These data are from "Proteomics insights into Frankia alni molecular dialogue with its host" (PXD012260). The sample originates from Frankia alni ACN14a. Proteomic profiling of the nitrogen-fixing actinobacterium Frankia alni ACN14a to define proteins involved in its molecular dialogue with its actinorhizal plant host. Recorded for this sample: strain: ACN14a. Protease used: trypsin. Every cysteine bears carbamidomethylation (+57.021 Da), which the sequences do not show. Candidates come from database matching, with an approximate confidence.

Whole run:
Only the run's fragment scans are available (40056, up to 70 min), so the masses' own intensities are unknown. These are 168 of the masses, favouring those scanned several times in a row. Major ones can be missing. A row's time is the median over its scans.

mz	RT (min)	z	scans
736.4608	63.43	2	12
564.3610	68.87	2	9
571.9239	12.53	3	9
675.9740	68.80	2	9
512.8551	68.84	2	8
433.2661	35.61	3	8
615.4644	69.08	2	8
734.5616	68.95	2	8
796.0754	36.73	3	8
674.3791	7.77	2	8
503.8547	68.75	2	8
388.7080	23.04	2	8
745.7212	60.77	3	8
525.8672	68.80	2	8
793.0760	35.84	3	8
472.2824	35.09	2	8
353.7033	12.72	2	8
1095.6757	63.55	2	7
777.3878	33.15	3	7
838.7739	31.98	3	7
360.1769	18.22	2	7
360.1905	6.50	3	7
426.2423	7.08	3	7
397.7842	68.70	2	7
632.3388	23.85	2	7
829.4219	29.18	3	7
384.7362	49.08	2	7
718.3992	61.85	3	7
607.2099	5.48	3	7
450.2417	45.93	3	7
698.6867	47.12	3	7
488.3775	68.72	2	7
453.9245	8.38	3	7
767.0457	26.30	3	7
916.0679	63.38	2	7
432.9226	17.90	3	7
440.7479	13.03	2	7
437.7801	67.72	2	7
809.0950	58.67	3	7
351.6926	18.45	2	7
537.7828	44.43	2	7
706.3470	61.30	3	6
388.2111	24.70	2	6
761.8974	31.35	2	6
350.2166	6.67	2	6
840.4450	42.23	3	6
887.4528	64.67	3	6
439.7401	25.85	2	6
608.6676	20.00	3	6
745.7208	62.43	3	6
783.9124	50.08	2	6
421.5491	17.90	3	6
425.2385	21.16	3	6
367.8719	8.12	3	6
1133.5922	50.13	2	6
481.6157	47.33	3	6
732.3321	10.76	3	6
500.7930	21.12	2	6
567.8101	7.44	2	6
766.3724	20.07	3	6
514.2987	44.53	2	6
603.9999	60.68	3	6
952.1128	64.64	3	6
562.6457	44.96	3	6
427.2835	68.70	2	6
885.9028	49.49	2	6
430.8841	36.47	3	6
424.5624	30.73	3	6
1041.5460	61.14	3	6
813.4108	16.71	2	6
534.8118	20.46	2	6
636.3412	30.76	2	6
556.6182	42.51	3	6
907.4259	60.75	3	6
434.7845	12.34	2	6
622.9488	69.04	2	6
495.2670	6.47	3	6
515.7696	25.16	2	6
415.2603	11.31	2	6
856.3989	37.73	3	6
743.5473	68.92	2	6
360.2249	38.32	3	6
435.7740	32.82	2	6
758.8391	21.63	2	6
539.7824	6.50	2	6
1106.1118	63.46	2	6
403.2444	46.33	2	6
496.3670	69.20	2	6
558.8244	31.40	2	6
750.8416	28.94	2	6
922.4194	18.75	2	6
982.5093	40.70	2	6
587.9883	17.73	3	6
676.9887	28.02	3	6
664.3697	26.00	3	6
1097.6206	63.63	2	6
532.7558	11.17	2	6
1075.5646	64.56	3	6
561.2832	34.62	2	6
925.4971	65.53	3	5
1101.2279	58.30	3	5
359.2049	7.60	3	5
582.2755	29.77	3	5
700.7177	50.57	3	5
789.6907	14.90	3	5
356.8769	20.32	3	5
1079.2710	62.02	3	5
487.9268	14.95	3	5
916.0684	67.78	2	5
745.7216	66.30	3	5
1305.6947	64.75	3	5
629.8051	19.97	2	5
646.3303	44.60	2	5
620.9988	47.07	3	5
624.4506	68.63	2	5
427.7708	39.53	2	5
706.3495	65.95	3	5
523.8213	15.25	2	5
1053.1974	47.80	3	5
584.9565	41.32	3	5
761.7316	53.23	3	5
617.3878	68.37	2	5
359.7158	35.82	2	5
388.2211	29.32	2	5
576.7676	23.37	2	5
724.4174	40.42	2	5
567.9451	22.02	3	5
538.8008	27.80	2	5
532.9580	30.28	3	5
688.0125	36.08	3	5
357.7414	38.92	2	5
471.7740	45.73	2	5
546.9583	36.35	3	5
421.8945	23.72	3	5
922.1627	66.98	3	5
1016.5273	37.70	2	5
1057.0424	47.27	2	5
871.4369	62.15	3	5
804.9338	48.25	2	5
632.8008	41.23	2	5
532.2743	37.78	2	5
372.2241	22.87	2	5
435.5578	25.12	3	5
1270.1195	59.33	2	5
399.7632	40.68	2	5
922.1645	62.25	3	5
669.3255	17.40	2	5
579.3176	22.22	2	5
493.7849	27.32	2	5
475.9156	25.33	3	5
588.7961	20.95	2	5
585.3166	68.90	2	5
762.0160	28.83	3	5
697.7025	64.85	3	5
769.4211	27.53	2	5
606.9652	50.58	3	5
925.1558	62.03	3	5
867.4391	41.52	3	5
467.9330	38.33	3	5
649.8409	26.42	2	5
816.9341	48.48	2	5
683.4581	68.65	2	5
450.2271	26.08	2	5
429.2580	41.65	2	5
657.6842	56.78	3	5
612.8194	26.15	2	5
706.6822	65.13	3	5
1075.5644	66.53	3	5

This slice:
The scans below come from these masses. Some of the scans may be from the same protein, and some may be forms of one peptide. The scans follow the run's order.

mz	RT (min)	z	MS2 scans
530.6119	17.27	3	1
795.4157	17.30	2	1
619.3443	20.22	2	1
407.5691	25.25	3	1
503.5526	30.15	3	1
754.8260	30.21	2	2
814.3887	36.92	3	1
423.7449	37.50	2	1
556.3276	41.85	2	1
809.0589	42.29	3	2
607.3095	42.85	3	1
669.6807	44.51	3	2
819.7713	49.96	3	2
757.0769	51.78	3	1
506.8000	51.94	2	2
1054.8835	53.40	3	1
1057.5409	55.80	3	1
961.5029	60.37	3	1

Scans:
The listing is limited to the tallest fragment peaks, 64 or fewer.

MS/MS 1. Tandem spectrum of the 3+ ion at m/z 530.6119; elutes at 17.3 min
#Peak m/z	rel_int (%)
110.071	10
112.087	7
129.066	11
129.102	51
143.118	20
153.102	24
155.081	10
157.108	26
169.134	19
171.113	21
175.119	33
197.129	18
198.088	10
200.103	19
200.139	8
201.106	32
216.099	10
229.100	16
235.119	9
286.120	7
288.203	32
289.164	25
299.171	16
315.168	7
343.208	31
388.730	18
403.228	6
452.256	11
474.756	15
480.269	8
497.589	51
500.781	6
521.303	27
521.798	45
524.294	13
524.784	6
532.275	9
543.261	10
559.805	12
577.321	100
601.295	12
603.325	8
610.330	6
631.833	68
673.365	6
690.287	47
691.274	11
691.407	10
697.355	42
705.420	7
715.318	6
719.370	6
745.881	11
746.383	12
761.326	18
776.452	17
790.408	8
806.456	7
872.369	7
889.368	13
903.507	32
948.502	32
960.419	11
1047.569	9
ID: VPMGSAVGDAKPHPAR (confident, 99%)
Source protein: 3-ketoacyl-CoA thiolase (Thiolase I, acetyl-CoA transferase), in complex with FadB (fadA, Q0REJ4)
Fragment ions: 175.119 [y_1]; 343.208 [y_3]; 480.269 [y_4]; 577.321 [y_5]; 289.164 [y_5^2]; 705.420 [y_6]; 776.452 [y_7]; 388.730 [y_7^2]; 948.502 [y_9]; 474.756 [y_9^2]; 1047.569 [y_10]; 524.294 [y_10^2]; 559.805 [y_11^2]; 603.325 [y_12^2]; 631.833 [y_13^2]; 697.355 [y_14^2]; 745.881 [y_15^2]; 497.589 [y_15^3]; 197.129 [b_2]; 543.261 [b_6]; 157.108 [y_1-H2O]; 169.134 [a_2]; 143.118 [internal-AV-CO]; 171.113 [internal-AV]; 198.088 [internal-GSA-H2O]; 200.139 [internal-AK]; 201.106 [internal-PM-CO]; 216.099 [internal-GSA]; 229.100 [internal-PM]; 235.119 [internal-PH]; 286.120 [internal-PMG]; 315.168 [internal-DAK]; 110.071 [imm(H)]; 112.087 [imm(R-NH3)]; 746.383 [y_15^2 M+1]

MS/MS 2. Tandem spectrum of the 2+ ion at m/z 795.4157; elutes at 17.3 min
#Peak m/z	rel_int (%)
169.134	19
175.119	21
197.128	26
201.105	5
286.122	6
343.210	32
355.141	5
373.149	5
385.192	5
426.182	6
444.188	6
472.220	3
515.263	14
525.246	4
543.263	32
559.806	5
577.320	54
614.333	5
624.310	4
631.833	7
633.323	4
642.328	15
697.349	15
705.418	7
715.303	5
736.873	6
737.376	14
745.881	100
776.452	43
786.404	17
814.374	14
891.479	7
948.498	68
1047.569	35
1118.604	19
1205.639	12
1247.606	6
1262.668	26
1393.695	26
The same neutral mass as scan 1, in a different charge state and at about the same time. The peaks in common include that scan's y_6, y_7, y_9, y_10, y_11^2, y_13^2, y_14^2 and y_15^2.
ID: VPMGSAVGDAKPHPAR (confident, 99%)
Source protein: 3-ketoacyl-CoA thiolase (Thiolase I, acetyl-CoA transferase), in complex with FadB (fadA, Q0REJ4)
Fragment ions: 175.119 [y_1]; 343.210 [y_3]; 577.320 [y_5]; 705.418 [y_6]; 776.452 [y_7]; 891.479 [y_8]; 948.498 [y_9]; 1047.569 [y_10]; 1118.604 [y_11]; 559.806 [y_11^2]; 1205.639 [y_12]; 1262.668 [y_13]; 631.833 [y_13^2]; 1393.695 [y_14]; 697.349 [y_14^2]; 745.881 [y_15^2]; 197.128 [b_2]; 385.192 [b_4]; 472.220 [b_5]; 543.263 [b_6]; 642.328 [b_7]; 814.374 [b_9]; 1247.606 [b_13]; 624.310 [b_13^2]; 736.873 [y_15-H2O^2]; 525.246 [b_6-H2O]; 169.134 [a_2]; 515.263 [a_6]; 614.333 [a_7]; 786.404 [precursor-H2O^2]; 286.122 [internal-PMG]; 444.188 [internal-PMGSA]

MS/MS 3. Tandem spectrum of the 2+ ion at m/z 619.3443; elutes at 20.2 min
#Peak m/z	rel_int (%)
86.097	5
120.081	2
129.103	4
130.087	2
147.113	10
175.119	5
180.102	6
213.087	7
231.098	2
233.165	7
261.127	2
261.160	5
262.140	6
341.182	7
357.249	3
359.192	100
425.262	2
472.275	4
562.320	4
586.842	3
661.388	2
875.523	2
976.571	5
ID: IM[Oxidation]TTLVHHLR with an M+1 precursor (probable, 90%)
Source protein: 3-ketoacyl-CoA thiolase (Thiolase I, acetyl-CoA transferase), in complex with FadB (fadA, Q0REJ4)
Fragment ions: 175.119 [y_1]; 425.262 [y_3]; 562.320 [y_4]; 661.388 [y_5]; 875.523 [y_7]; 976.571 [y_8]; 261.127 [b_2]; 86.097 [imm(L/I)]

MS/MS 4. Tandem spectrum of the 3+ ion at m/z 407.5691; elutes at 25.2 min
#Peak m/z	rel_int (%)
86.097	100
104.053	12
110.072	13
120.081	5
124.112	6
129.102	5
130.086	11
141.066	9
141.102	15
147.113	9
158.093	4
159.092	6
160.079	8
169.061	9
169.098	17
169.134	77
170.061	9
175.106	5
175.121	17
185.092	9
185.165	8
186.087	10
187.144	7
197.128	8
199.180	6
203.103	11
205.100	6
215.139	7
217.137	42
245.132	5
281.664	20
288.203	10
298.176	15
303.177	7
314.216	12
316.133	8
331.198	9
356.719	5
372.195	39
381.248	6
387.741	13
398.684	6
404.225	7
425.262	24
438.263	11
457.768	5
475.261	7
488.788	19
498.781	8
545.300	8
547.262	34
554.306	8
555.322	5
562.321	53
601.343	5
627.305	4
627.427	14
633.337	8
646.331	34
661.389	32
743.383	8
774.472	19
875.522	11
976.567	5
ID: IMTTLVHHLR (confident, 99%)
Source protein: 3-ketoacyl-CoA thiolase (Thiolase I, acetyl-CoA transferase), in complex with FadB (fadA, Q0REJ4)
Fragment ions: 175.121 [y_1]; 288.203 [y_2]; 425.262 [y_3]; 562.321 [y_4]; 281.664 [y_4^2]; 661.389 [y_5]; 331.198 [y_5^2]; 774.472 [y_6]; 387.741 [y_6^2]; 875.522 [y_7]; 438.263 [y_7^2]; 976.567 [y_8]; 488.788 [y_8^2]; 554.306 [y_9^2]; 245.132 [b_2]; 158.093 [y_1-NH3]; 217.137 [a_2]; 175.106 [internal-TT-CO]; 185.092 [internal-TT-H2O]; 187.144 [internal-TL-CO]; 197.128 [internal-TL-H2O]; 203.103 [internal-TT]; 215.139 [internal-TL]; 86.097 [imm(L/I)]; 104.053 [imm(M)]; 110.072 [imm(H)]

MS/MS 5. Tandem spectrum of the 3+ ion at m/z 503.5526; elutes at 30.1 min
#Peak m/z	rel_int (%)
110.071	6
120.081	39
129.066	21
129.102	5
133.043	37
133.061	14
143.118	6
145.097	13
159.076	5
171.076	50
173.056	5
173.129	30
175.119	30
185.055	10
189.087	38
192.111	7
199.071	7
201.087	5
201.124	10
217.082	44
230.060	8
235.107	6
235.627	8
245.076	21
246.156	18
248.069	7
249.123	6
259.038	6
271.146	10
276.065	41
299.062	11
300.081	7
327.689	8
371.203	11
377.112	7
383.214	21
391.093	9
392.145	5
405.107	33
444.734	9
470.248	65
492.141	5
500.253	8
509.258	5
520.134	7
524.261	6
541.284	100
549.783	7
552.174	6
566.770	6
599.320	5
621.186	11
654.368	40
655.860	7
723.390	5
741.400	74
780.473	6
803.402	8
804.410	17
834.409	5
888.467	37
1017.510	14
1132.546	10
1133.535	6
ID: TDCDEFSLASHAR (confident, 99%)
Source protein: 3-ketoacyl-CoA thiolase (Thiolase I, acetyl-CoA transferase), in complex with FadB (fadA, Q0REJ4)
Fragment ions: 175.119 [y_1]; 246.156 [y_2]; 383.214 [y_3]; 192.111 [y_3^2]; 470.248 [y_4]; 235.627 [y_4^2]; 541.284 [y_5]; 271.146 [y_5^2]; 654.368 [y_6]; 327.689 [y_6^2]; 741.400 [y_7]; 371.203 [y_7^2]; 888.467 [y_8]; 444.734 [y_8^2]; 1017.510 [y_9]; 509.258 [y_9^2]; 1132.546 [y_10]; 566.770 [y_10^2]; 217.082 [b_2]; 377.112 [b_3]; 492.141 [b_4]; 621.186 [b_5]; 524.261 [y_5-NH3]; 723.390 [y_7-H2O]; 500.253 [y_9-H2O^2]; 199.071 [b_2-H2O]; 189.087 [a_2]; 159.076 [internal-AS]; 173.129 [internal-SL-CO]; 201.124 [internal-SL]; 235.107 [internal-FS]; 245.076 [internal-DE]; 248.069 [internal-DC-CO]; 276.065 [internal-DC]; 391.093 [internal-DCD]; 392.145 [internal-DEF]; 405.107 [internal-CDE]; 520.134 [internal-DCDE]; 552.174 [internal-CDEF]; 110.071 [imm(H)]; 120.081 [imm(F)]; 133.043 [imm(C(cam))]

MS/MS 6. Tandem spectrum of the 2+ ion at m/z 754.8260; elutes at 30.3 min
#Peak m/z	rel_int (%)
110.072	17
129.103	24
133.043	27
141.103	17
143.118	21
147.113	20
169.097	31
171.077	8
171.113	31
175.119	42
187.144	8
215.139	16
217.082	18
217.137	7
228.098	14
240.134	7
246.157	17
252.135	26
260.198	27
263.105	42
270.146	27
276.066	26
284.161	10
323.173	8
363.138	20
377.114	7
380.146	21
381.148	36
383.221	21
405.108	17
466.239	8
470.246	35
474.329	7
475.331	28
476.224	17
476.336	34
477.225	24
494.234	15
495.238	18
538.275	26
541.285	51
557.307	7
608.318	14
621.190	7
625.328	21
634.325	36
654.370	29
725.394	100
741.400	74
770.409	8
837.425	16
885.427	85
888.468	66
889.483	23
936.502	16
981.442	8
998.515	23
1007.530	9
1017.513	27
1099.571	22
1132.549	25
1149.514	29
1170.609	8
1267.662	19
The same neutral mass as scan 5, in a different charge state and at about the same time. The peaks in common include that scan's y_3, y_4, y_5, y_6, y_7, y_8, y_9 and y_10.
ID: TDCDEFSLASHAR (confident, 99%)
Source protein: 3-ketoacyl-CoA thiolase (Thiolase I, acetyl-CoA transferase), in complex with FadB (fadA, Q0REJ4)
Fragment ions: 175.119 [y_1]; 246.157 [y_2]; 383.221 [y_3]; 470.246 [y_4]; 541.285 [y_5]; 654.370 [y_6]; 741.400 [y_7]; 888.468 [y_8]; 1017.513 [y_9]; 1132.549 [y_10]; 217.082 [b_2]; 377.114 [b_3]; 621.190 [b_5]; 405.108 [internal-CDE]; 110.072 [imm(H)]; 133.043 [imm(C(cam))]

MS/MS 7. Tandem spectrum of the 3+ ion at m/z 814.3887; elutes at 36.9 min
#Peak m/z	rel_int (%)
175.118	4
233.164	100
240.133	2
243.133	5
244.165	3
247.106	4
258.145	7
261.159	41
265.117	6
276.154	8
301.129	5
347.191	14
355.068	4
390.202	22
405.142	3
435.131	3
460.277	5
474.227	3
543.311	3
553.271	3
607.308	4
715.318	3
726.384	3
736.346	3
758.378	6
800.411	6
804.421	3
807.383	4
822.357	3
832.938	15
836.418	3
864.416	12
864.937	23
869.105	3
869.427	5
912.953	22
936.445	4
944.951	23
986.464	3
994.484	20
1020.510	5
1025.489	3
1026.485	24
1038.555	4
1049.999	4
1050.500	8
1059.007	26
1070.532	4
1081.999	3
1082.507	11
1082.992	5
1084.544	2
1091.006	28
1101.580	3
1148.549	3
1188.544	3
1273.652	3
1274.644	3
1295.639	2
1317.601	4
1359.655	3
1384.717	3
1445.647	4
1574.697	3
ID: FIEYCGGVRPNQGVGAEM[Oxidation]IAEK (confident, 99%)
Source protein: 3-ketoacyl-CoA thiolase (Thiolase I, acetyl-CoA transferase), in complex with FadB (fadA, Q0REJ4)
Fragment ions: 276.154 [y_2]; 347.191 [y_3]; 460.277 [y_4]; 607.308 [y_5]; 736.346 [y_6]; 807.383 [y_7]; 864.416 [y_8]; 1020.510 [y_10]; 1148.549 [y_11]; 1359.655 [y_13]; 758.378 [y_14^2]; 836.418 [y_16^2]; 864.937 [y_17^2]; 944.951 [y_18^2]; 1026.485 [y_19^2]; 1091.006 [y_20^2]; 261.159 [b_2]; 390.202 [b_3]; 553.271 [b_4]; 1082.507 [b_9]; 258.145 [y_2-H2O]; 543.311 [y_5-CH4SO]; 800.411 [y_8-CH4SO]; 726.384 [y_14-CH4SO^2]; 804.421 [y_16-CH4SO^2]; 832.938 [y_17-CH4SO^2]; 912.953 [y_18-CH4SO^2]; 936.445 [y_18-NH3^2]; 994.484 [y_19-CH4SO^2]; 1059.007 [y_20-CH4SO^2]; 1081.999 [y_20-H2O^2]; 233.164 [a_2]; 243.133 [internal-IE]; 405.142 [internal-GAEM[Oxidation]]

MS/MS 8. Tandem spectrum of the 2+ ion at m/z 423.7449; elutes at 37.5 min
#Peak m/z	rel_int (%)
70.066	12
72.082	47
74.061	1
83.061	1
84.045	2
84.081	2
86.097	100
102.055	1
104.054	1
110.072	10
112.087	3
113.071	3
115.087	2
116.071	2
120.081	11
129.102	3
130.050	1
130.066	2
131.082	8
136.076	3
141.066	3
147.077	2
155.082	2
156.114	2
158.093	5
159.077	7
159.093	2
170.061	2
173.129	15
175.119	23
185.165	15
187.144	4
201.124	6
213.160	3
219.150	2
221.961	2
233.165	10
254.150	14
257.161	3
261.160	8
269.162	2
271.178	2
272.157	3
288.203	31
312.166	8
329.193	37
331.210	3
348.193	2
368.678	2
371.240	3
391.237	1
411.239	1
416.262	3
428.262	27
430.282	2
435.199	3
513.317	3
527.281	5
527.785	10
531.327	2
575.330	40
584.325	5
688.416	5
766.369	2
ID: ASLFVPGR (confident, 99%)
Source protein: UDP-N-acetylmuramoyl-L-alanyl-D-glutamate--2,6-diaminopimelate ligase (murE, Q0RNP6)
Fragment ions: 175.119 [y_1]; 329.193 [y_3]; 428.262 [y_4]; 575.330 [y_5]; 688.416 [y_6]; 159.077 [b_2]; 158.093 [y_1-NH3]; 312.166 [y_3-NH3]; 411.239 [y_4-NH3]; 141.066 [b_2-H2O]; 254.150 [b_3-H2O]; 131.082 [a_2]; 155.082 [internal-PG]; 173.129 [internal-SL-CO]; 201.124 [internal-SL]; 233.165 [internal-LF-CO]; 261.160 [internal-LF]; 348.193 [internal-SLF]; 70.066 [imm(P)]; 72.082 [imm(V)]; 86.097 [imm(L/I)]; 112.087 [imm(R-NH3)]; 120.081 [imm(F)]

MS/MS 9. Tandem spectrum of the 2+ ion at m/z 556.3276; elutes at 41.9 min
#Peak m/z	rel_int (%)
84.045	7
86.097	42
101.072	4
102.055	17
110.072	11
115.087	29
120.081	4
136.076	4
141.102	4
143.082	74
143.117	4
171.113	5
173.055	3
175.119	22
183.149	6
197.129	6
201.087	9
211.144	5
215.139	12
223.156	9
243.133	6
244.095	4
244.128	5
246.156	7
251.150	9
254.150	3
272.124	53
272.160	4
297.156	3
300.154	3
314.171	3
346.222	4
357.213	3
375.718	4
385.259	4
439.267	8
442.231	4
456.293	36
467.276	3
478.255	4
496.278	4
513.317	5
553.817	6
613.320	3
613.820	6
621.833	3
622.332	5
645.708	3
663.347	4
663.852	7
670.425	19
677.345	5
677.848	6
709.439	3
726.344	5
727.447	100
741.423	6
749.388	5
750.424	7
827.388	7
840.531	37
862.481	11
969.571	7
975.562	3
ID: AAELGLTPIAR (confident, 99%)
Source protein: 3-ketoacyl-CoA thiolase (Thiolase I, acetyl-CoA transferase), in complex with FadB (fadA, Q0REJ4)
Fragment ions: 175.119 [y_1]; 246.156 [y_2]; 456.293 [y_4]; 670.425 [y_6]; 727.447 [y_7]; 840.531 [y_8]; 969.571 [y_9]; 143.082 [b_2]; 272.124 [b_3]; 442.231 [b_5]; 439.267 [y_4-NH3]; 709.439 [y_7-H2O]; 115.087 [a_2]; 244.128 [a_3]; 143.117 [internal-LG-CO]; 171.113 [internal-LG]; 183.149 [internal-PI-CO]; 197.129 [internal-LT-H2O]; 201.087 [internal-AE]; 211.144 [internal-PI]; 215.139 [internal-LT]; 243.133 [internal-EL]; 254.150 [internal-GLT-H2O]; 272.160 [internal-GLT]; 300.154 [internal-ELG]; 314.171 [internal-AEL]; 84.045 [imm(E-H2O)]; 86.097 [imm(L/I)]; 102.055 [imm(E)]

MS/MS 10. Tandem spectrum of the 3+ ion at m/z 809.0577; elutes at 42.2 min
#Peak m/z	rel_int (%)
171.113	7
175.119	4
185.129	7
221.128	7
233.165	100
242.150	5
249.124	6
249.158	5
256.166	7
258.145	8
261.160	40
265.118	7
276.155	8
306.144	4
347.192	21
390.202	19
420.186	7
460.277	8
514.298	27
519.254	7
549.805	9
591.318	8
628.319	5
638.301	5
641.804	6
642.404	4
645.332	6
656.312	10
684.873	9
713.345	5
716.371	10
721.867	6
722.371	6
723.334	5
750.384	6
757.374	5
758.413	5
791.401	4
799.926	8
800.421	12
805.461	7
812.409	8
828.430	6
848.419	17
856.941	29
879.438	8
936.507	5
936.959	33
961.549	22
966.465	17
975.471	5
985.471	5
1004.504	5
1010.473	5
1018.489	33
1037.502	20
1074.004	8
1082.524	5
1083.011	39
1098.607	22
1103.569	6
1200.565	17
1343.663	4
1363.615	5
Against scan 7, the neutral mass is about 15.99 Da lighter. Recurring here: that scan's b_2, b_3, y_2, y_3 and y_4. Shifted by that mass: that scan's y_5 to 591.318, y_7 to 791.401, y_8 to 848.419, y_10 to 1004.504, y_13 to 1343.663.
ID: FIEYCGGVRPNQGVGAEMIAEK (confident, 99%)
Source protein: 3-ketoacyl-CoA thiolase (Thiolase I, acetyl-CoA transferase), in complex with FadB (fadA, Q0REJ4)
Fragment ions: 276.155 [y_2]; 347.192 [y_3]; 460.277 [y_4]; 591.318 [y_5]; 791.401 [y_7]; 848.419 [y_8]; 1004.504 [y_10]; 1343.663 [y_13]; 750.384 [y_14^2]; 799.926 [y_15^2]; 828.430 [y_16^2]; 856.941 [y_17^2]; 936.959 [y_18^2]; 1018.489 [y_19^2]; 1083.011 [y_20^2]; 261.160 [b_2]; 390.202 [b_3]; 258.145 [y_2-H2O]; 1074.004 [y_20-H2O^2]; 638.301 [b_11-H2O^2]; 233.165 [a_2]; 185.129 [internal-IA]; 800.421 [y_15^2 M+1]

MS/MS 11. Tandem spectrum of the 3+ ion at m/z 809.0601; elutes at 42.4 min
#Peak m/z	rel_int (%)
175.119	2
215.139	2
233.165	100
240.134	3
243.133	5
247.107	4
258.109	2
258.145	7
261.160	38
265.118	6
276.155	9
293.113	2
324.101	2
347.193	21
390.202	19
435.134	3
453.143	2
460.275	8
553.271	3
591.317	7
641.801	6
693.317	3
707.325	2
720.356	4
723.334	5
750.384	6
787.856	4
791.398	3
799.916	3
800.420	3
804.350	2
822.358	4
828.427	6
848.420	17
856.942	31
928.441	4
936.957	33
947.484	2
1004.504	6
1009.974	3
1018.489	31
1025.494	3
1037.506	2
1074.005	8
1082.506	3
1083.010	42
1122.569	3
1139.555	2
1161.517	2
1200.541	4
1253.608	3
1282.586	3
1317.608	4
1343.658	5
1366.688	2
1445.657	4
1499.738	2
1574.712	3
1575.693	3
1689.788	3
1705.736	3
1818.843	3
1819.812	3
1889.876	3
Same precursor as scan 10 and at about the same time. Recurring here: that scan's y_13, y_14^2, y_15^2, y_16^2, y_17^2, y_18^2, y_19^2 and y_20^2.
ID: FIEYCGGVRPNQGVGAEMIAEK (confident, 99%)
Source protein: 3-ketoacyl-CoA thiolase (Thiolase I, acetyl-CoA transferase), in complex with FadB (fadA, Q0REJ4)
Fragment ions: 276.155 [y_2]; 347.193 [y_3]; 460.275 [y_4]; 591.317 [y_5]; 720.356 [y_6]; 791.398 [y_7]; 848.420 [y_8]; 947.484 [y_9]; 1004.504 [y_10]; 1343.658 [y_13]; 750.384 [y_14^2]; 799.916 [y_15^2]; 828.427 [y_16^2]; 856.942 [y_17^2]; 936.957 [y_18^2]; 1018.489 [y_19^2]; 1083.010 [y_20^2]; 1139.555 [y_21^2]; 261.160 [b_2]; 390.202 [b_3]; 553.271 [b_4]; 1082.506 [b_9]; 258.145 [y_2-H2O]; 928.441 [y_18-NH3^2]; 1009.974 [y_19-NH3^2]; 1074.005 [y_20-H2O^2]; 233.165 [a_2]; 215.139 [internal-IE-CO]; 243.133 [internal-IE]; 258.109 [internal-GAE]; 265.118 [internal-EY-CO]; 293.113 [internal-EY]; 324.101 [internal-YC]; 435.134 [internal-EYC-H2O]; 453.143 [internal-EYC]; 800.420 [y_15^2 M+1]

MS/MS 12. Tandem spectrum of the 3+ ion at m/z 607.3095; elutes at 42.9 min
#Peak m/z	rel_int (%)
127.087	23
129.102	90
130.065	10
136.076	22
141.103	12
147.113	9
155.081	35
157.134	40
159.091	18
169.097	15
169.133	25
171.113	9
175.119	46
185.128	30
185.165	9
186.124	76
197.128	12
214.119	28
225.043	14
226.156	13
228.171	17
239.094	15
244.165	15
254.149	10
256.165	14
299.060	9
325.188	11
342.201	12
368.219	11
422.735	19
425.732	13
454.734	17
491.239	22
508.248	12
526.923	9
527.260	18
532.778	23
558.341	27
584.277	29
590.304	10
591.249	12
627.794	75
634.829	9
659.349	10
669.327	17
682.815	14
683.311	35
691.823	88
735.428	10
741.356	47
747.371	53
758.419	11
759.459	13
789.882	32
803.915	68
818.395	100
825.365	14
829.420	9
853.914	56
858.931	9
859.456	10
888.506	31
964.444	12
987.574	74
ID: LAGPVQSWGGGSMFNRR (probable, 90%)
Source protein: Type I-E CRISPR-associated protein Cas5/CasD (FRAAL0456, Q0RTG7)
Fragment ions: 175.119 [y_1]; 491.239 [y_9^2]; 584.277 [y_10^2]; 627.794 [y_11^2]; 691.823 [y_12^2]; 741.356 [y_13^2]; 789.882 [y_14^2]; 526.923 [y_14^3]; 818.395 [y_15^2]; 853.914 [y_16^2]; 185.128 [b_2]; 964.444 [y_9-NH3]; 682.815 [y_12-H2O^2]; 683.311 [y_12-NH3^2]; 157.134 [a_2]; 254.149 [internal-GPV]; 325.188 [internal-PVQ]; 159.091 [imm(W)]

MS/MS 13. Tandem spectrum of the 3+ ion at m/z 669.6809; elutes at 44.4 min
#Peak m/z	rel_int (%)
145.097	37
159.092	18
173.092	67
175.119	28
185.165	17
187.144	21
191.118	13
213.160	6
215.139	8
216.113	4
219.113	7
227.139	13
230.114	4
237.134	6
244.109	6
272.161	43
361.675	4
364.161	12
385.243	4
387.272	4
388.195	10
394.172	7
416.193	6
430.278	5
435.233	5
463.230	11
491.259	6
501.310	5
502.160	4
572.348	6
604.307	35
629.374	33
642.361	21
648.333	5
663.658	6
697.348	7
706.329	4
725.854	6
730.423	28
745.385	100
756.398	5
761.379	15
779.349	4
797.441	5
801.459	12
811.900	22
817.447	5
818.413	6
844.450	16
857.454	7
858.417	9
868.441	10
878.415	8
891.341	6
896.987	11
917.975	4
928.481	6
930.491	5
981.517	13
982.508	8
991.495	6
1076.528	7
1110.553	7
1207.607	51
ID: TAVITAGWPEHVPGTTVDR (confident, 99%)
Source protein: 3-ketoacyl-CoA thiolase (Thiolase I, acetyl-CoA transferase), in complex with FadB (fadA, Q0REJ4)
Fragment ions: 175.119 [y_1]; 648.333 [y_6]; 745.385 [y_7]; 844.450 [y_8]; 981.517 [y_9]; 491.259 [y_9^2]; 1110.553 [y_10]; 1207.607 [y_11]; 604.307 [y_11^2]; 697.348 [y_12^2]; 725.854 [y_13^2]; 761.379 [y_14^2]; 811.900 [y_15^2]; 868.441 [y_16^2]; 917.975 [y_17^2]; 173.092 [b_2]; 272.161 [b_3]; 385.243 [b_4]; 145.097 [a_2]; 185.165 [internal-VI-CO]; 187.144 [internal-IT-CO]; 213.160 [internal-VI]; 215.139 [internal-IT]; 216.113 [internal-GW-CO]; 230.114 [internal-TAG]; 237.134 [internal-HV]; 244.109 [internal-GW]; 364.161 [internal-PEH]; 416.193 [internal-TAGW]; 463.230 [internal-PEHV]; 159.092 [imm(W)]

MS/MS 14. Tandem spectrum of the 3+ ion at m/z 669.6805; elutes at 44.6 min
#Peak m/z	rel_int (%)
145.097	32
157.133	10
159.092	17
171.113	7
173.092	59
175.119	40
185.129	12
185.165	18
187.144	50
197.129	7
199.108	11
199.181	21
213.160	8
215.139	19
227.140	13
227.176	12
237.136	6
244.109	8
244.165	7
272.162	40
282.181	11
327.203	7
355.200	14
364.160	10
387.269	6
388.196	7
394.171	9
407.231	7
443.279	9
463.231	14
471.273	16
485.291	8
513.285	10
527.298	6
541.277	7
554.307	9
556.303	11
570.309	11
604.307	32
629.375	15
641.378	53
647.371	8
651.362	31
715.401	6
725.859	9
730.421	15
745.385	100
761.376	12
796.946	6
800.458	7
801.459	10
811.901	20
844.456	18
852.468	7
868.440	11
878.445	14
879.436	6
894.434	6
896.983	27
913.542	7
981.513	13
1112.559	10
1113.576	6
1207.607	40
Same precursor as scan 13 and at about the same time. Recurring here: scan 13's y_8, y_9, y_11, y_11^2, y_13^2, y_14^2, y_15^2 and y_16^2.
ID: TAVITAGWPEHVPGTTVDR (confident, 99%)
Source protein: 3-ketoacyl-CoA thiolase (Thiolase I, acetyl-CoA transferase), in complex with FadB (fadA, Q0REJ4)
Fragment ions: 175.119 [y_1]; 745.385 [y_7]; 844.456 [y_8]; 981.513 [y_9]; 1207.607 [y_11]; 604.307 [y_11^2]; 725.859 [y_13^2]; 761.376 [y_14^2]; 811.901 [y_15^2]; 868.440 [y_16^2]; 173.092 [b_2]; 272.162 [b_3]; 145.097 [a_2]; 244.165 [a_3]; 171.113 [internal-AV]; 185.165 [internal-VI-CO]; 187.144 [internal-IT-CO]; 197.129 [internal-VP]; 213.160 [internal-VI]; 215.139 [internal-IT]; 237.136 [internal-HV]; 244.109 [internal-GW]; 355.200 [internal-VPGT]; 364.160 [internal-PEH]; 463.231 [internal-PEHV]; 159.092 [imm(W)]

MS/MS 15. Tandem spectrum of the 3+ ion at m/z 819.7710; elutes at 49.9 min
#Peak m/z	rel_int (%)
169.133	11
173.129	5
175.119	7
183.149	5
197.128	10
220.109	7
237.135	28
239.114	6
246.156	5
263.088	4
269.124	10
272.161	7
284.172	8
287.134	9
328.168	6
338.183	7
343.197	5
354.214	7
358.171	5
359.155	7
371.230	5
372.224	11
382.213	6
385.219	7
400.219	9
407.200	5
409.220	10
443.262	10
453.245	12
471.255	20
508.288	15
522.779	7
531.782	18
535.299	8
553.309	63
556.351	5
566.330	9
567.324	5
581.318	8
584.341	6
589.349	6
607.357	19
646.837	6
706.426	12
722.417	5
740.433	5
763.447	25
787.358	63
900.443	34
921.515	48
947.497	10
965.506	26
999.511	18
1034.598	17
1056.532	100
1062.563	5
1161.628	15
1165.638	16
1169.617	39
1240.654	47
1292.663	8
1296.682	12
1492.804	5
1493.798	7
ID: VHTAVVVGSDPVMMLTGPIPATHK (confident, 99%)
Source protein: 3-ketoacyl-CoA thiolase (Thiolase I, acetyl-CoA transferase), in complex with FadB (fadA, Q0REJ4)
Fragment ions: 284.172 [y_2]; 385.219 [y_3]; 553.309 [y_5]; 921.515 [y_9]; 1034.598 [y_10]; 1165.638 [y_11]; 1296.682 [y_12]; 1492.804 [y_14]; 237.135 [b_2]; 338.183 [b_3]; 409.220 [b_4]; 508.288 [b_5]; 607.357 [b_6]; 706.426 [b_7]; 763.447 [b_8]; 965.506 [b_10]; 1062.563 [b_11]; 531.782 [b_11^2]; 1161.628 [b_12]; 581.318 [b_12^2]; 1292.663 [b_13]; 646.837 [b_13^2]; 535.299 [y_5-H2O]; 589.349 [b_6-H2O]; 947.497 [b_10-H2O]; 522.779 [b_11-H2O^2]; 169.133 [internal-PV-CO]; 197.128 [internal-PV]; 239.114 [internal-HT]; 263.088 [internal-MM]; 272.161 [internal-TAV]; 328.168 [internal-PVM]; 343.197 [internal-VVGS]; 359.155 [internal-VGSD]; 371.230 [internal-TAVV]; 1493.798 [y_14 M+1]

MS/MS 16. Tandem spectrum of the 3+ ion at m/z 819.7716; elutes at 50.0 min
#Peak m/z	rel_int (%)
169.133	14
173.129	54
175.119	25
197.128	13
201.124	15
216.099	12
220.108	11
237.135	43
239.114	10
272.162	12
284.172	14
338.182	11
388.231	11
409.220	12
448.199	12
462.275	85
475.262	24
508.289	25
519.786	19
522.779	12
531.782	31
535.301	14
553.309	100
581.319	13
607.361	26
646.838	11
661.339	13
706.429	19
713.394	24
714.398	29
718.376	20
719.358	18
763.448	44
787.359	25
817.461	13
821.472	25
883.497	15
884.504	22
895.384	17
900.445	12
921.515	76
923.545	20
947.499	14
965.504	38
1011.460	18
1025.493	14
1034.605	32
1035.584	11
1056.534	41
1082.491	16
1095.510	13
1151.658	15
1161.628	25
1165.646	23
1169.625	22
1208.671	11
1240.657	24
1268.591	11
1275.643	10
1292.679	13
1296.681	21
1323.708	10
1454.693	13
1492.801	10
Same precursor as scan 15 and at about the same time. The peaks in common include scan 15's b_13^2, y_2, y_5, y_9, y_10, y_11, y_12 and y_14.
ID: VHTAVVVGSDPVMMLTGPIPATHK (confident, 99%)
Source protein: 3-ketoacyl-CoA thiolase (Thiolase I, acetyl-CoA transferase), in complex with FadB (fadA, Q0REJ4)
Fragment ions: 284.172 [y_2]; 553.309 [y_5]; 921.515 [y_9]; 1034.605 [y_10]; 1165.646 [y_11]; 1296.681 [y_12]; 1492.801 [y_14]; 237.135 [b_2]; 338.182 [b_3]; 409.220 [b_4]; 508.289 [b_5]; 607.361 [b_6]; 706.429 [b_7]; 763.448 [b_8]; 965.504 [b_10]; 531.782 [b_11^2]; 1161.628 [b_12]; 581.319 [b_12^2]; 1292.679 [b_13]; 646.838 [b_13^2]; 535.301 [y_5-H2O]; 947.499 [b_10-H2O]; 522.779 [b_11-H2O^2]; 169.133 [internal-PV-CO]; 197.128 [internal-PV]; 239.114 [internal-HT]; 272.162 [internal-TAV]

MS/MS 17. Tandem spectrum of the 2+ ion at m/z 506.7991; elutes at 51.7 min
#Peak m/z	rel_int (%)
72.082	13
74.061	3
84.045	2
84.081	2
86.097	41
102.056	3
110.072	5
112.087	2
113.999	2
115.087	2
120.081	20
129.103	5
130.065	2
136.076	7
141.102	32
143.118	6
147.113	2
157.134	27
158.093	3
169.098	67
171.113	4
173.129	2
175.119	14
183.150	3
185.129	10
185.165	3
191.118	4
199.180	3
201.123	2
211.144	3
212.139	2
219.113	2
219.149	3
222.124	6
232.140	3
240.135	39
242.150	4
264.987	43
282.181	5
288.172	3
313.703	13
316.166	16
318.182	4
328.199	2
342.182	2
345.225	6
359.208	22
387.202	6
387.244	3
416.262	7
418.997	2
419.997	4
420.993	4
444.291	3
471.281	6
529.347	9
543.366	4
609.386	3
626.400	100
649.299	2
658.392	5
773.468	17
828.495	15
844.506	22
ID: APAFPLALGR (confident, 99%)
Source protein: Type I-E CRISPR-associated protein Cas5/CasD (FRAAL0456, Q0RTG7)
Fragment ions: 175.119 [y_1]; 232.140 [y_2]; 345.225 [y_3]; 416.262 [y_4]; 529.347 [y_5]; 626.400 [y_6]; 313.703 [y_6^2]; 773.468 [y_7]; 844.506 [y_8]; 471.281 [y_9^2]; 169.098 [b_2]; 240.135 [b_3]; 387.202 [b_4]; 158.093 [y_1-NH3]; 328.199 [y_3-NH3]; 222.124 [b_3-H2O]; 141.102 [a_2]; 212.139 [a_3]; 359.208 [a_4]; 143.118 [internal-LG-CO]; 157.134 [internal-LA-CO]; 171.113 [internal-LG]; 183.150 [internal-PL-CO]; 185.129 [internal-LA]; 191.118 [internal-AF-CO]; 211.144 [internal-PL]; 219.113 [internal-AF]; 242.150 [internal-ALG]; 282.181 [internal-PLA]; 316.166 [internal-PAF]; 86.097 [imm(L/I)]; 112.087 [imm(R-NH3)]; 120.081 [imm(F)]

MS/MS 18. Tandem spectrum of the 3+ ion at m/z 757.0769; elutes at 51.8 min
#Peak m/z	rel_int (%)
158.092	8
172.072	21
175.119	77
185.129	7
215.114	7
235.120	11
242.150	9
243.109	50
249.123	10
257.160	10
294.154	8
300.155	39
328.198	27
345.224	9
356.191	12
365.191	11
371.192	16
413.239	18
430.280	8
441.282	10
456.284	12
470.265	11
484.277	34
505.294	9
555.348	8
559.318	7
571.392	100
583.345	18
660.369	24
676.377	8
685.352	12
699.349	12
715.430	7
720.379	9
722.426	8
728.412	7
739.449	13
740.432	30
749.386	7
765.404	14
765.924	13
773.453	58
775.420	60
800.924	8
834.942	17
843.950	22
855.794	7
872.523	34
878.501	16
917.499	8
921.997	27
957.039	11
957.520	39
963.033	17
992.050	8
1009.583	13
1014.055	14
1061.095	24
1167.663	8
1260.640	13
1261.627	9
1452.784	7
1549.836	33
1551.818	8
ID: NGALAGVHPGDLSAHVLTELAAR (confident, 99%)
Source protein: 3-ketoacyl-CoA thiolase (Thiolase I, acetyl-CoA transferase), in complex with FadB (fadA, Q0REJ4)
Fragment ions: 175.119 [y_1]; 430.280 [y_4]; 559.318 [y_5]; 660.369 [y_6]; 773.453 [y_7]; 872.523 [y_8]; 1009.583 [y_9]; 505.294 [y_9^2]; 1167.663 [y_11]; 1452.784 [y_14]; 1549.836 [y_15]; 775.420 [y_15^2]; 843.950 [y_16^2]; 921.997 [y_18^2]; 957.520 [y_19^2]; 1014.055 [y_20^2]; 676.377 [y_20^3]; 172.072 [b_2]; 243.109 [b_3]; 356.191 [b_4]; 720.379 [b_8]; 1260.640 [b_14]; 699.349 [b_15^2]; 158.092 [y_1-NH3]; 834.942 [y_16-H2O^2]; 215.114 [a_3]; 328.198 [a_4]; 185.129 [internal-AL]; 235.120 [internal-HP]; 242.150 [internal-GAL]; 294.154 [internal-GVH]; 365.191 [internal-AGVH]

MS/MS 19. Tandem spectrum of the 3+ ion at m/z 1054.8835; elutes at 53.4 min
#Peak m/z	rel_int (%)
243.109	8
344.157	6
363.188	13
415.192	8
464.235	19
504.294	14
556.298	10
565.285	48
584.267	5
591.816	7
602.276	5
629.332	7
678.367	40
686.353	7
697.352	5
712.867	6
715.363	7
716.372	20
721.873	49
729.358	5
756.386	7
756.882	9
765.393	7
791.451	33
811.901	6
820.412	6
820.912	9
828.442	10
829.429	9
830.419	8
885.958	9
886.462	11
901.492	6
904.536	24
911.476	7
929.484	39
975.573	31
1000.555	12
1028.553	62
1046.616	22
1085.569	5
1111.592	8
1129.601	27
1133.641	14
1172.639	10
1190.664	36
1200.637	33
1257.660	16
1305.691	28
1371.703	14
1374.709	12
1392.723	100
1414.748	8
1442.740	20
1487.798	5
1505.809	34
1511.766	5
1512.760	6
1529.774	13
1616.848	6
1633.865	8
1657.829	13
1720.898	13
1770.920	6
ID: TVFRPDGGVVTAGNASQISDGSAALLLTTSEK (confident, 99%)
Source protein: 3-ketoacyl-CoA thiolase (Thiolase I, acetyl-CoA transferase), in complex with FadB (fadA, Q0REJ4)
Fragment ions: 363.188 [y_3]; 464.235 [y_4]; 565.285 [y_5]; 678.367 [y_6]; 791.451 [y_7]; 904.536 [y_8]; 975.573 [y_9]; 1046.616 [y_10]; 1133.641 [y_11]; 1190.664 [y_12]; 1305.691 [y_13]; 1392.723 [y_14]; 1505.809 [y_15]; 1633.865 [y_16]; 1720.898 [y_17]; 504.294 [b_4]; 716.372 [b_6]; 830.419 [b_8]; 929.484 [b_9]; 1028.553 [b_10]; 1129.601 [b_11]; 1200.637 [b_12]; 1257.660 [b_13]; 629.332 [b_13^2]; 1371.703 [b_14]; 686.353 [b_14^2]; 1442.740 [b_15]; 721.873 [b_15^2]; 1529.774 [b_16]; 765.393 [b_16^2]; 1657.829 [b_17]; 1770.920 [b_18]; 885.958 [b_18^2]; 1374.709 [y_14-H2O]; 1487.798 [y_15-H2O]; 1616.848 [y_16-NH3]; 911.476 [b_9-H2O]; 1111.592 [b_11-H2O]; 556.298 [b_11-H2O^2]; 591.816 [b_12-H2O^2]; 712.867 [b_15-H2O^2]; 1511.766 [b_16-H2O]; 756.386 [b_16-H2O^2]; 756.882 [b_16-NH3^2]; 820.412 [b_17-H2O^2]; 820.912 [b_17-NH3^2]; 901.492 [a_9]; 1000.555 [a_10]; 1172.639 [a_12]; 1414.748 [a_15]; 243.109 [internal-AGN]; 344.157 [internal-TAGN]; 886.462 [b_18^2 M+1]; 1512.760 [b_16-H2O M+1]

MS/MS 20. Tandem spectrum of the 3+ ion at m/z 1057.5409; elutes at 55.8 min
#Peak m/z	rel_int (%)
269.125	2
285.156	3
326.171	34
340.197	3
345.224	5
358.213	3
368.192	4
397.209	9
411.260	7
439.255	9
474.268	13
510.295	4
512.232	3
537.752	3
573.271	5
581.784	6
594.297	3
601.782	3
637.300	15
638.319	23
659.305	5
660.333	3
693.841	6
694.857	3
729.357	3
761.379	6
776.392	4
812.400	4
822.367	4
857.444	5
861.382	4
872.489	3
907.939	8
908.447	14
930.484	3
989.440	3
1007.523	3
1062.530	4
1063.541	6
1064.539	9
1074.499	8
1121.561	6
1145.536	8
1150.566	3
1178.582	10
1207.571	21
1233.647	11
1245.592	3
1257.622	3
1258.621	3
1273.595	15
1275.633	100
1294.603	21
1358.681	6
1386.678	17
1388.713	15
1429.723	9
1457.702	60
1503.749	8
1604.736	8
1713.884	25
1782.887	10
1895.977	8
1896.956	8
ID: AAAAQDAGRFDAQIAPLDLPGGGVFTADEGIR (probable, 90%)
Source protein: 3-ketoacyl-CoA thiolase (Thiolase I, acetyl-CoA transferase), in complex with FadB (fadA, Q0REJ4)
Fragment ions: 345.224 [y_3]; 474.268 [y_4]; 660.333 [y_6]; 761.379 [y_7]; 908.447 [y_8]; 1007.523 [y_9]; 1064.539 [y_10]; 1121.561 [y_11]; 1178.582 [y_12]; 1275.633 [y_13]; 638.319 [y_13^2]; 1388.713 [y_14]; 694.857 [y_14^2]; 1503.749 [y_15]; 1713.884 [y_17]; 857.444 [y_17^2]; 285.156 [b_4]; 812.400 [b_9]; 1074.499 [b_11]; 537.752 [b_11^2]; 1145.536 [b_12]; 573.271 [b_12^2]; 1273.595 [b_13]; 637.300 [b_13^2]; 1386.678 [b_14]; 693.841 [b_14^2]; 1457.702 [b_15]; 729.357 [b_15^2]; 1782.887 [b_18]; 1895.977 [b_19]; 1257.622 [y_13-H2O]; 1245.592 [a_13]; 1358.681 [a_14]; 1429.723 [a_15]; 269.125 [internal-PGGG]; 326.171 [internal-PLD]; 368.192 [internal-PGGGV]; 397.209 [internal-APLD]; 439.255 [internal-PLDL]; 1258.621 [y_13-H2O M+1]

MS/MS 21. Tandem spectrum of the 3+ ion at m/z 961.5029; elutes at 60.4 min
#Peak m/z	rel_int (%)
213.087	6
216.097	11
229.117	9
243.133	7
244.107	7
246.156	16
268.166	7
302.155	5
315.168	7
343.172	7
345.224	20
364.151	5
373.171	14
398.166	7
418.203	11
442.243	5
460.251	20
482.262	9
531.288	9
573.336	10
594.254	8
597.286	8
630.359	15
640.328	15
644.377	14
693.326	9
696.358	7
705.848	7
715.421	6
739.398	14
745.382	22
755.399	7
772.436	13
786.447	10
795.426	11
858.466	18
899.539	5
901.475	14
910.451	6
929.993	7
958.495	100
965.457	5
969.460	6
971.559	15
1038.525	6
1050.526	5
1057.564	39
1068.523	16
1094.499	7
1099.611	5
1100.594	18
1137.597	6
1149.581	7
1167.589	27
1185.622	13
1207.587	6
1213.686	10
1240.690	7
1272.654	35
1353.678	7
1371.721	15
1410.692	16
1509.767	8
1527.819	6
ID: SGIDPGLVDDVVWGVVSQVGEQALDVAR with an M+2 precursor (confident, 99%)
Source protein: 3-ketoacyl-CoA thiolase (Thiolase I, acetyl-CoA transferase), in complex with FadB (fadA, Q0REJ4)
Fragment ions: 246.156 [y_2]; 345.224 [y_3]; 460.251 [y_4]; 573.336 [y_5]; 644.377 [y_6]; 772.436 [y_7]; 901.475 [y_8]; 958.495 [y_9]; 1057.564 [y_10]; 1185.622 [y_11]; 1272.654 [y_12]; 1371.721 [y_13]; 1527.819 [y_15]; 373.171 [b_4]; 640.328 [b_7]; 739.398 [b_8]; 969.460 [b_10]; 1068.523 [b_11]; 1167.589 [b_12]; 1353.678 [b_13]; 1410.692 [b_14]; 1509.767 [b_15]; 442.243 [y_4-H2O]; 755.399 [y_7-NH3]; 1149.581 [b_12-H2O]; 213.087 [internal-DP]; 216.097 [internal-SQ]; 229.117 [internal-ID]; 244.107 [internal-WG]; 268.166 [internal-PGL]; 315.168 [internal-VSQ]; 482.262 [internal-PGLVD]; 597.286 [internal-PGLVDD]

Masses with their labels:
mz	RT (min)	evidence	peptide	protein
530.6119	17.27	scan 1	VPMGSAVGDAKPHPAR	fadA
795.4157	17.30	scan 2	VPMGSAVGDAKPHPAR	fadA
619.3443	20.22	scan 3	IM[Oxidation]TTLVHHLR with an M+1 precursor	fadA
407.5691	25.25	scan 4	IMTTLVHHLR	fadA
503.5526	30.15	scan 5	TDCDEFSLASHAR	fadA
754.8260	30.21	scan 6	TDCDEFSLASHAR	fadA
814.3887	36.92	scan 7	FIEYCGGVRPNQGVGAEM[Oxidation]IAEK	fadA
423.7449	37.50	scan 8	ASLFVPGR	murE
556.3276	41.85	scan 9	AAELGLTPIAR	fadA
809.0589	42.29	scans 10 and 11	FIEYCGGVRPNQGVGAEMIAEK	fadA
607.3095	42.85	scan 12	LAGPVQSWGGGSMFNRR	Type I-E CRISPR-associated protein Cas5/CasD (Q0RTG7)
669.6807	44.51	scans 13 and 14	TAVITAGWPEHVPGTTVDR	fadA
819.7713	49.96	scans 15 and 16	VHTAVVVGSDPVMMLTGPIPATHK	fadA
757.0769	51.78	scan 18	NGALAGVHPGDLSAHVLTELAAR	fadA
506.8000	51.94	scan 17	APAFPLALGR	Type I-E CRISPR-associated protein Cas5/CasD (Q0RTG7)
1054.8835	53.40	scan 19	TVFRPDGGVVTAGNASQISDGSAALLLTTSEK	fadA
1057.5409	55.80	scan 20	AAAAQDAGRFDAQIAPLDLPGGGVFTADEGIR	fadA
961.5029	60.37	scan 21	SGIDPGLVDDVVWGVVSQVGEQALDVAR with an M+2 precursor	fadA

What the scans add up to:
- Scans 1, 2, 3, 4, 5, 6, 7, 9, 10, 11, 13, 14, 15, 16, 18, 19, 20 and 21: 11 peptides of 3-ketoacyl-CoA thiolase (Thiolase I, acetyl-CoA transferase), in complex with FadB (fadA, Q0REJ4). These scans cover residues 5-74, 109-146, 152-196, 209-275 and 334-343 of its 369 residues.
- Scans 12 and 17: 2 peptides of Type I-E CRISPR-associated protein Cas5/CasD (FRAAL0456, Q0RTG7). These scans cover residues 13-29 and 142-151 of its 275 residues.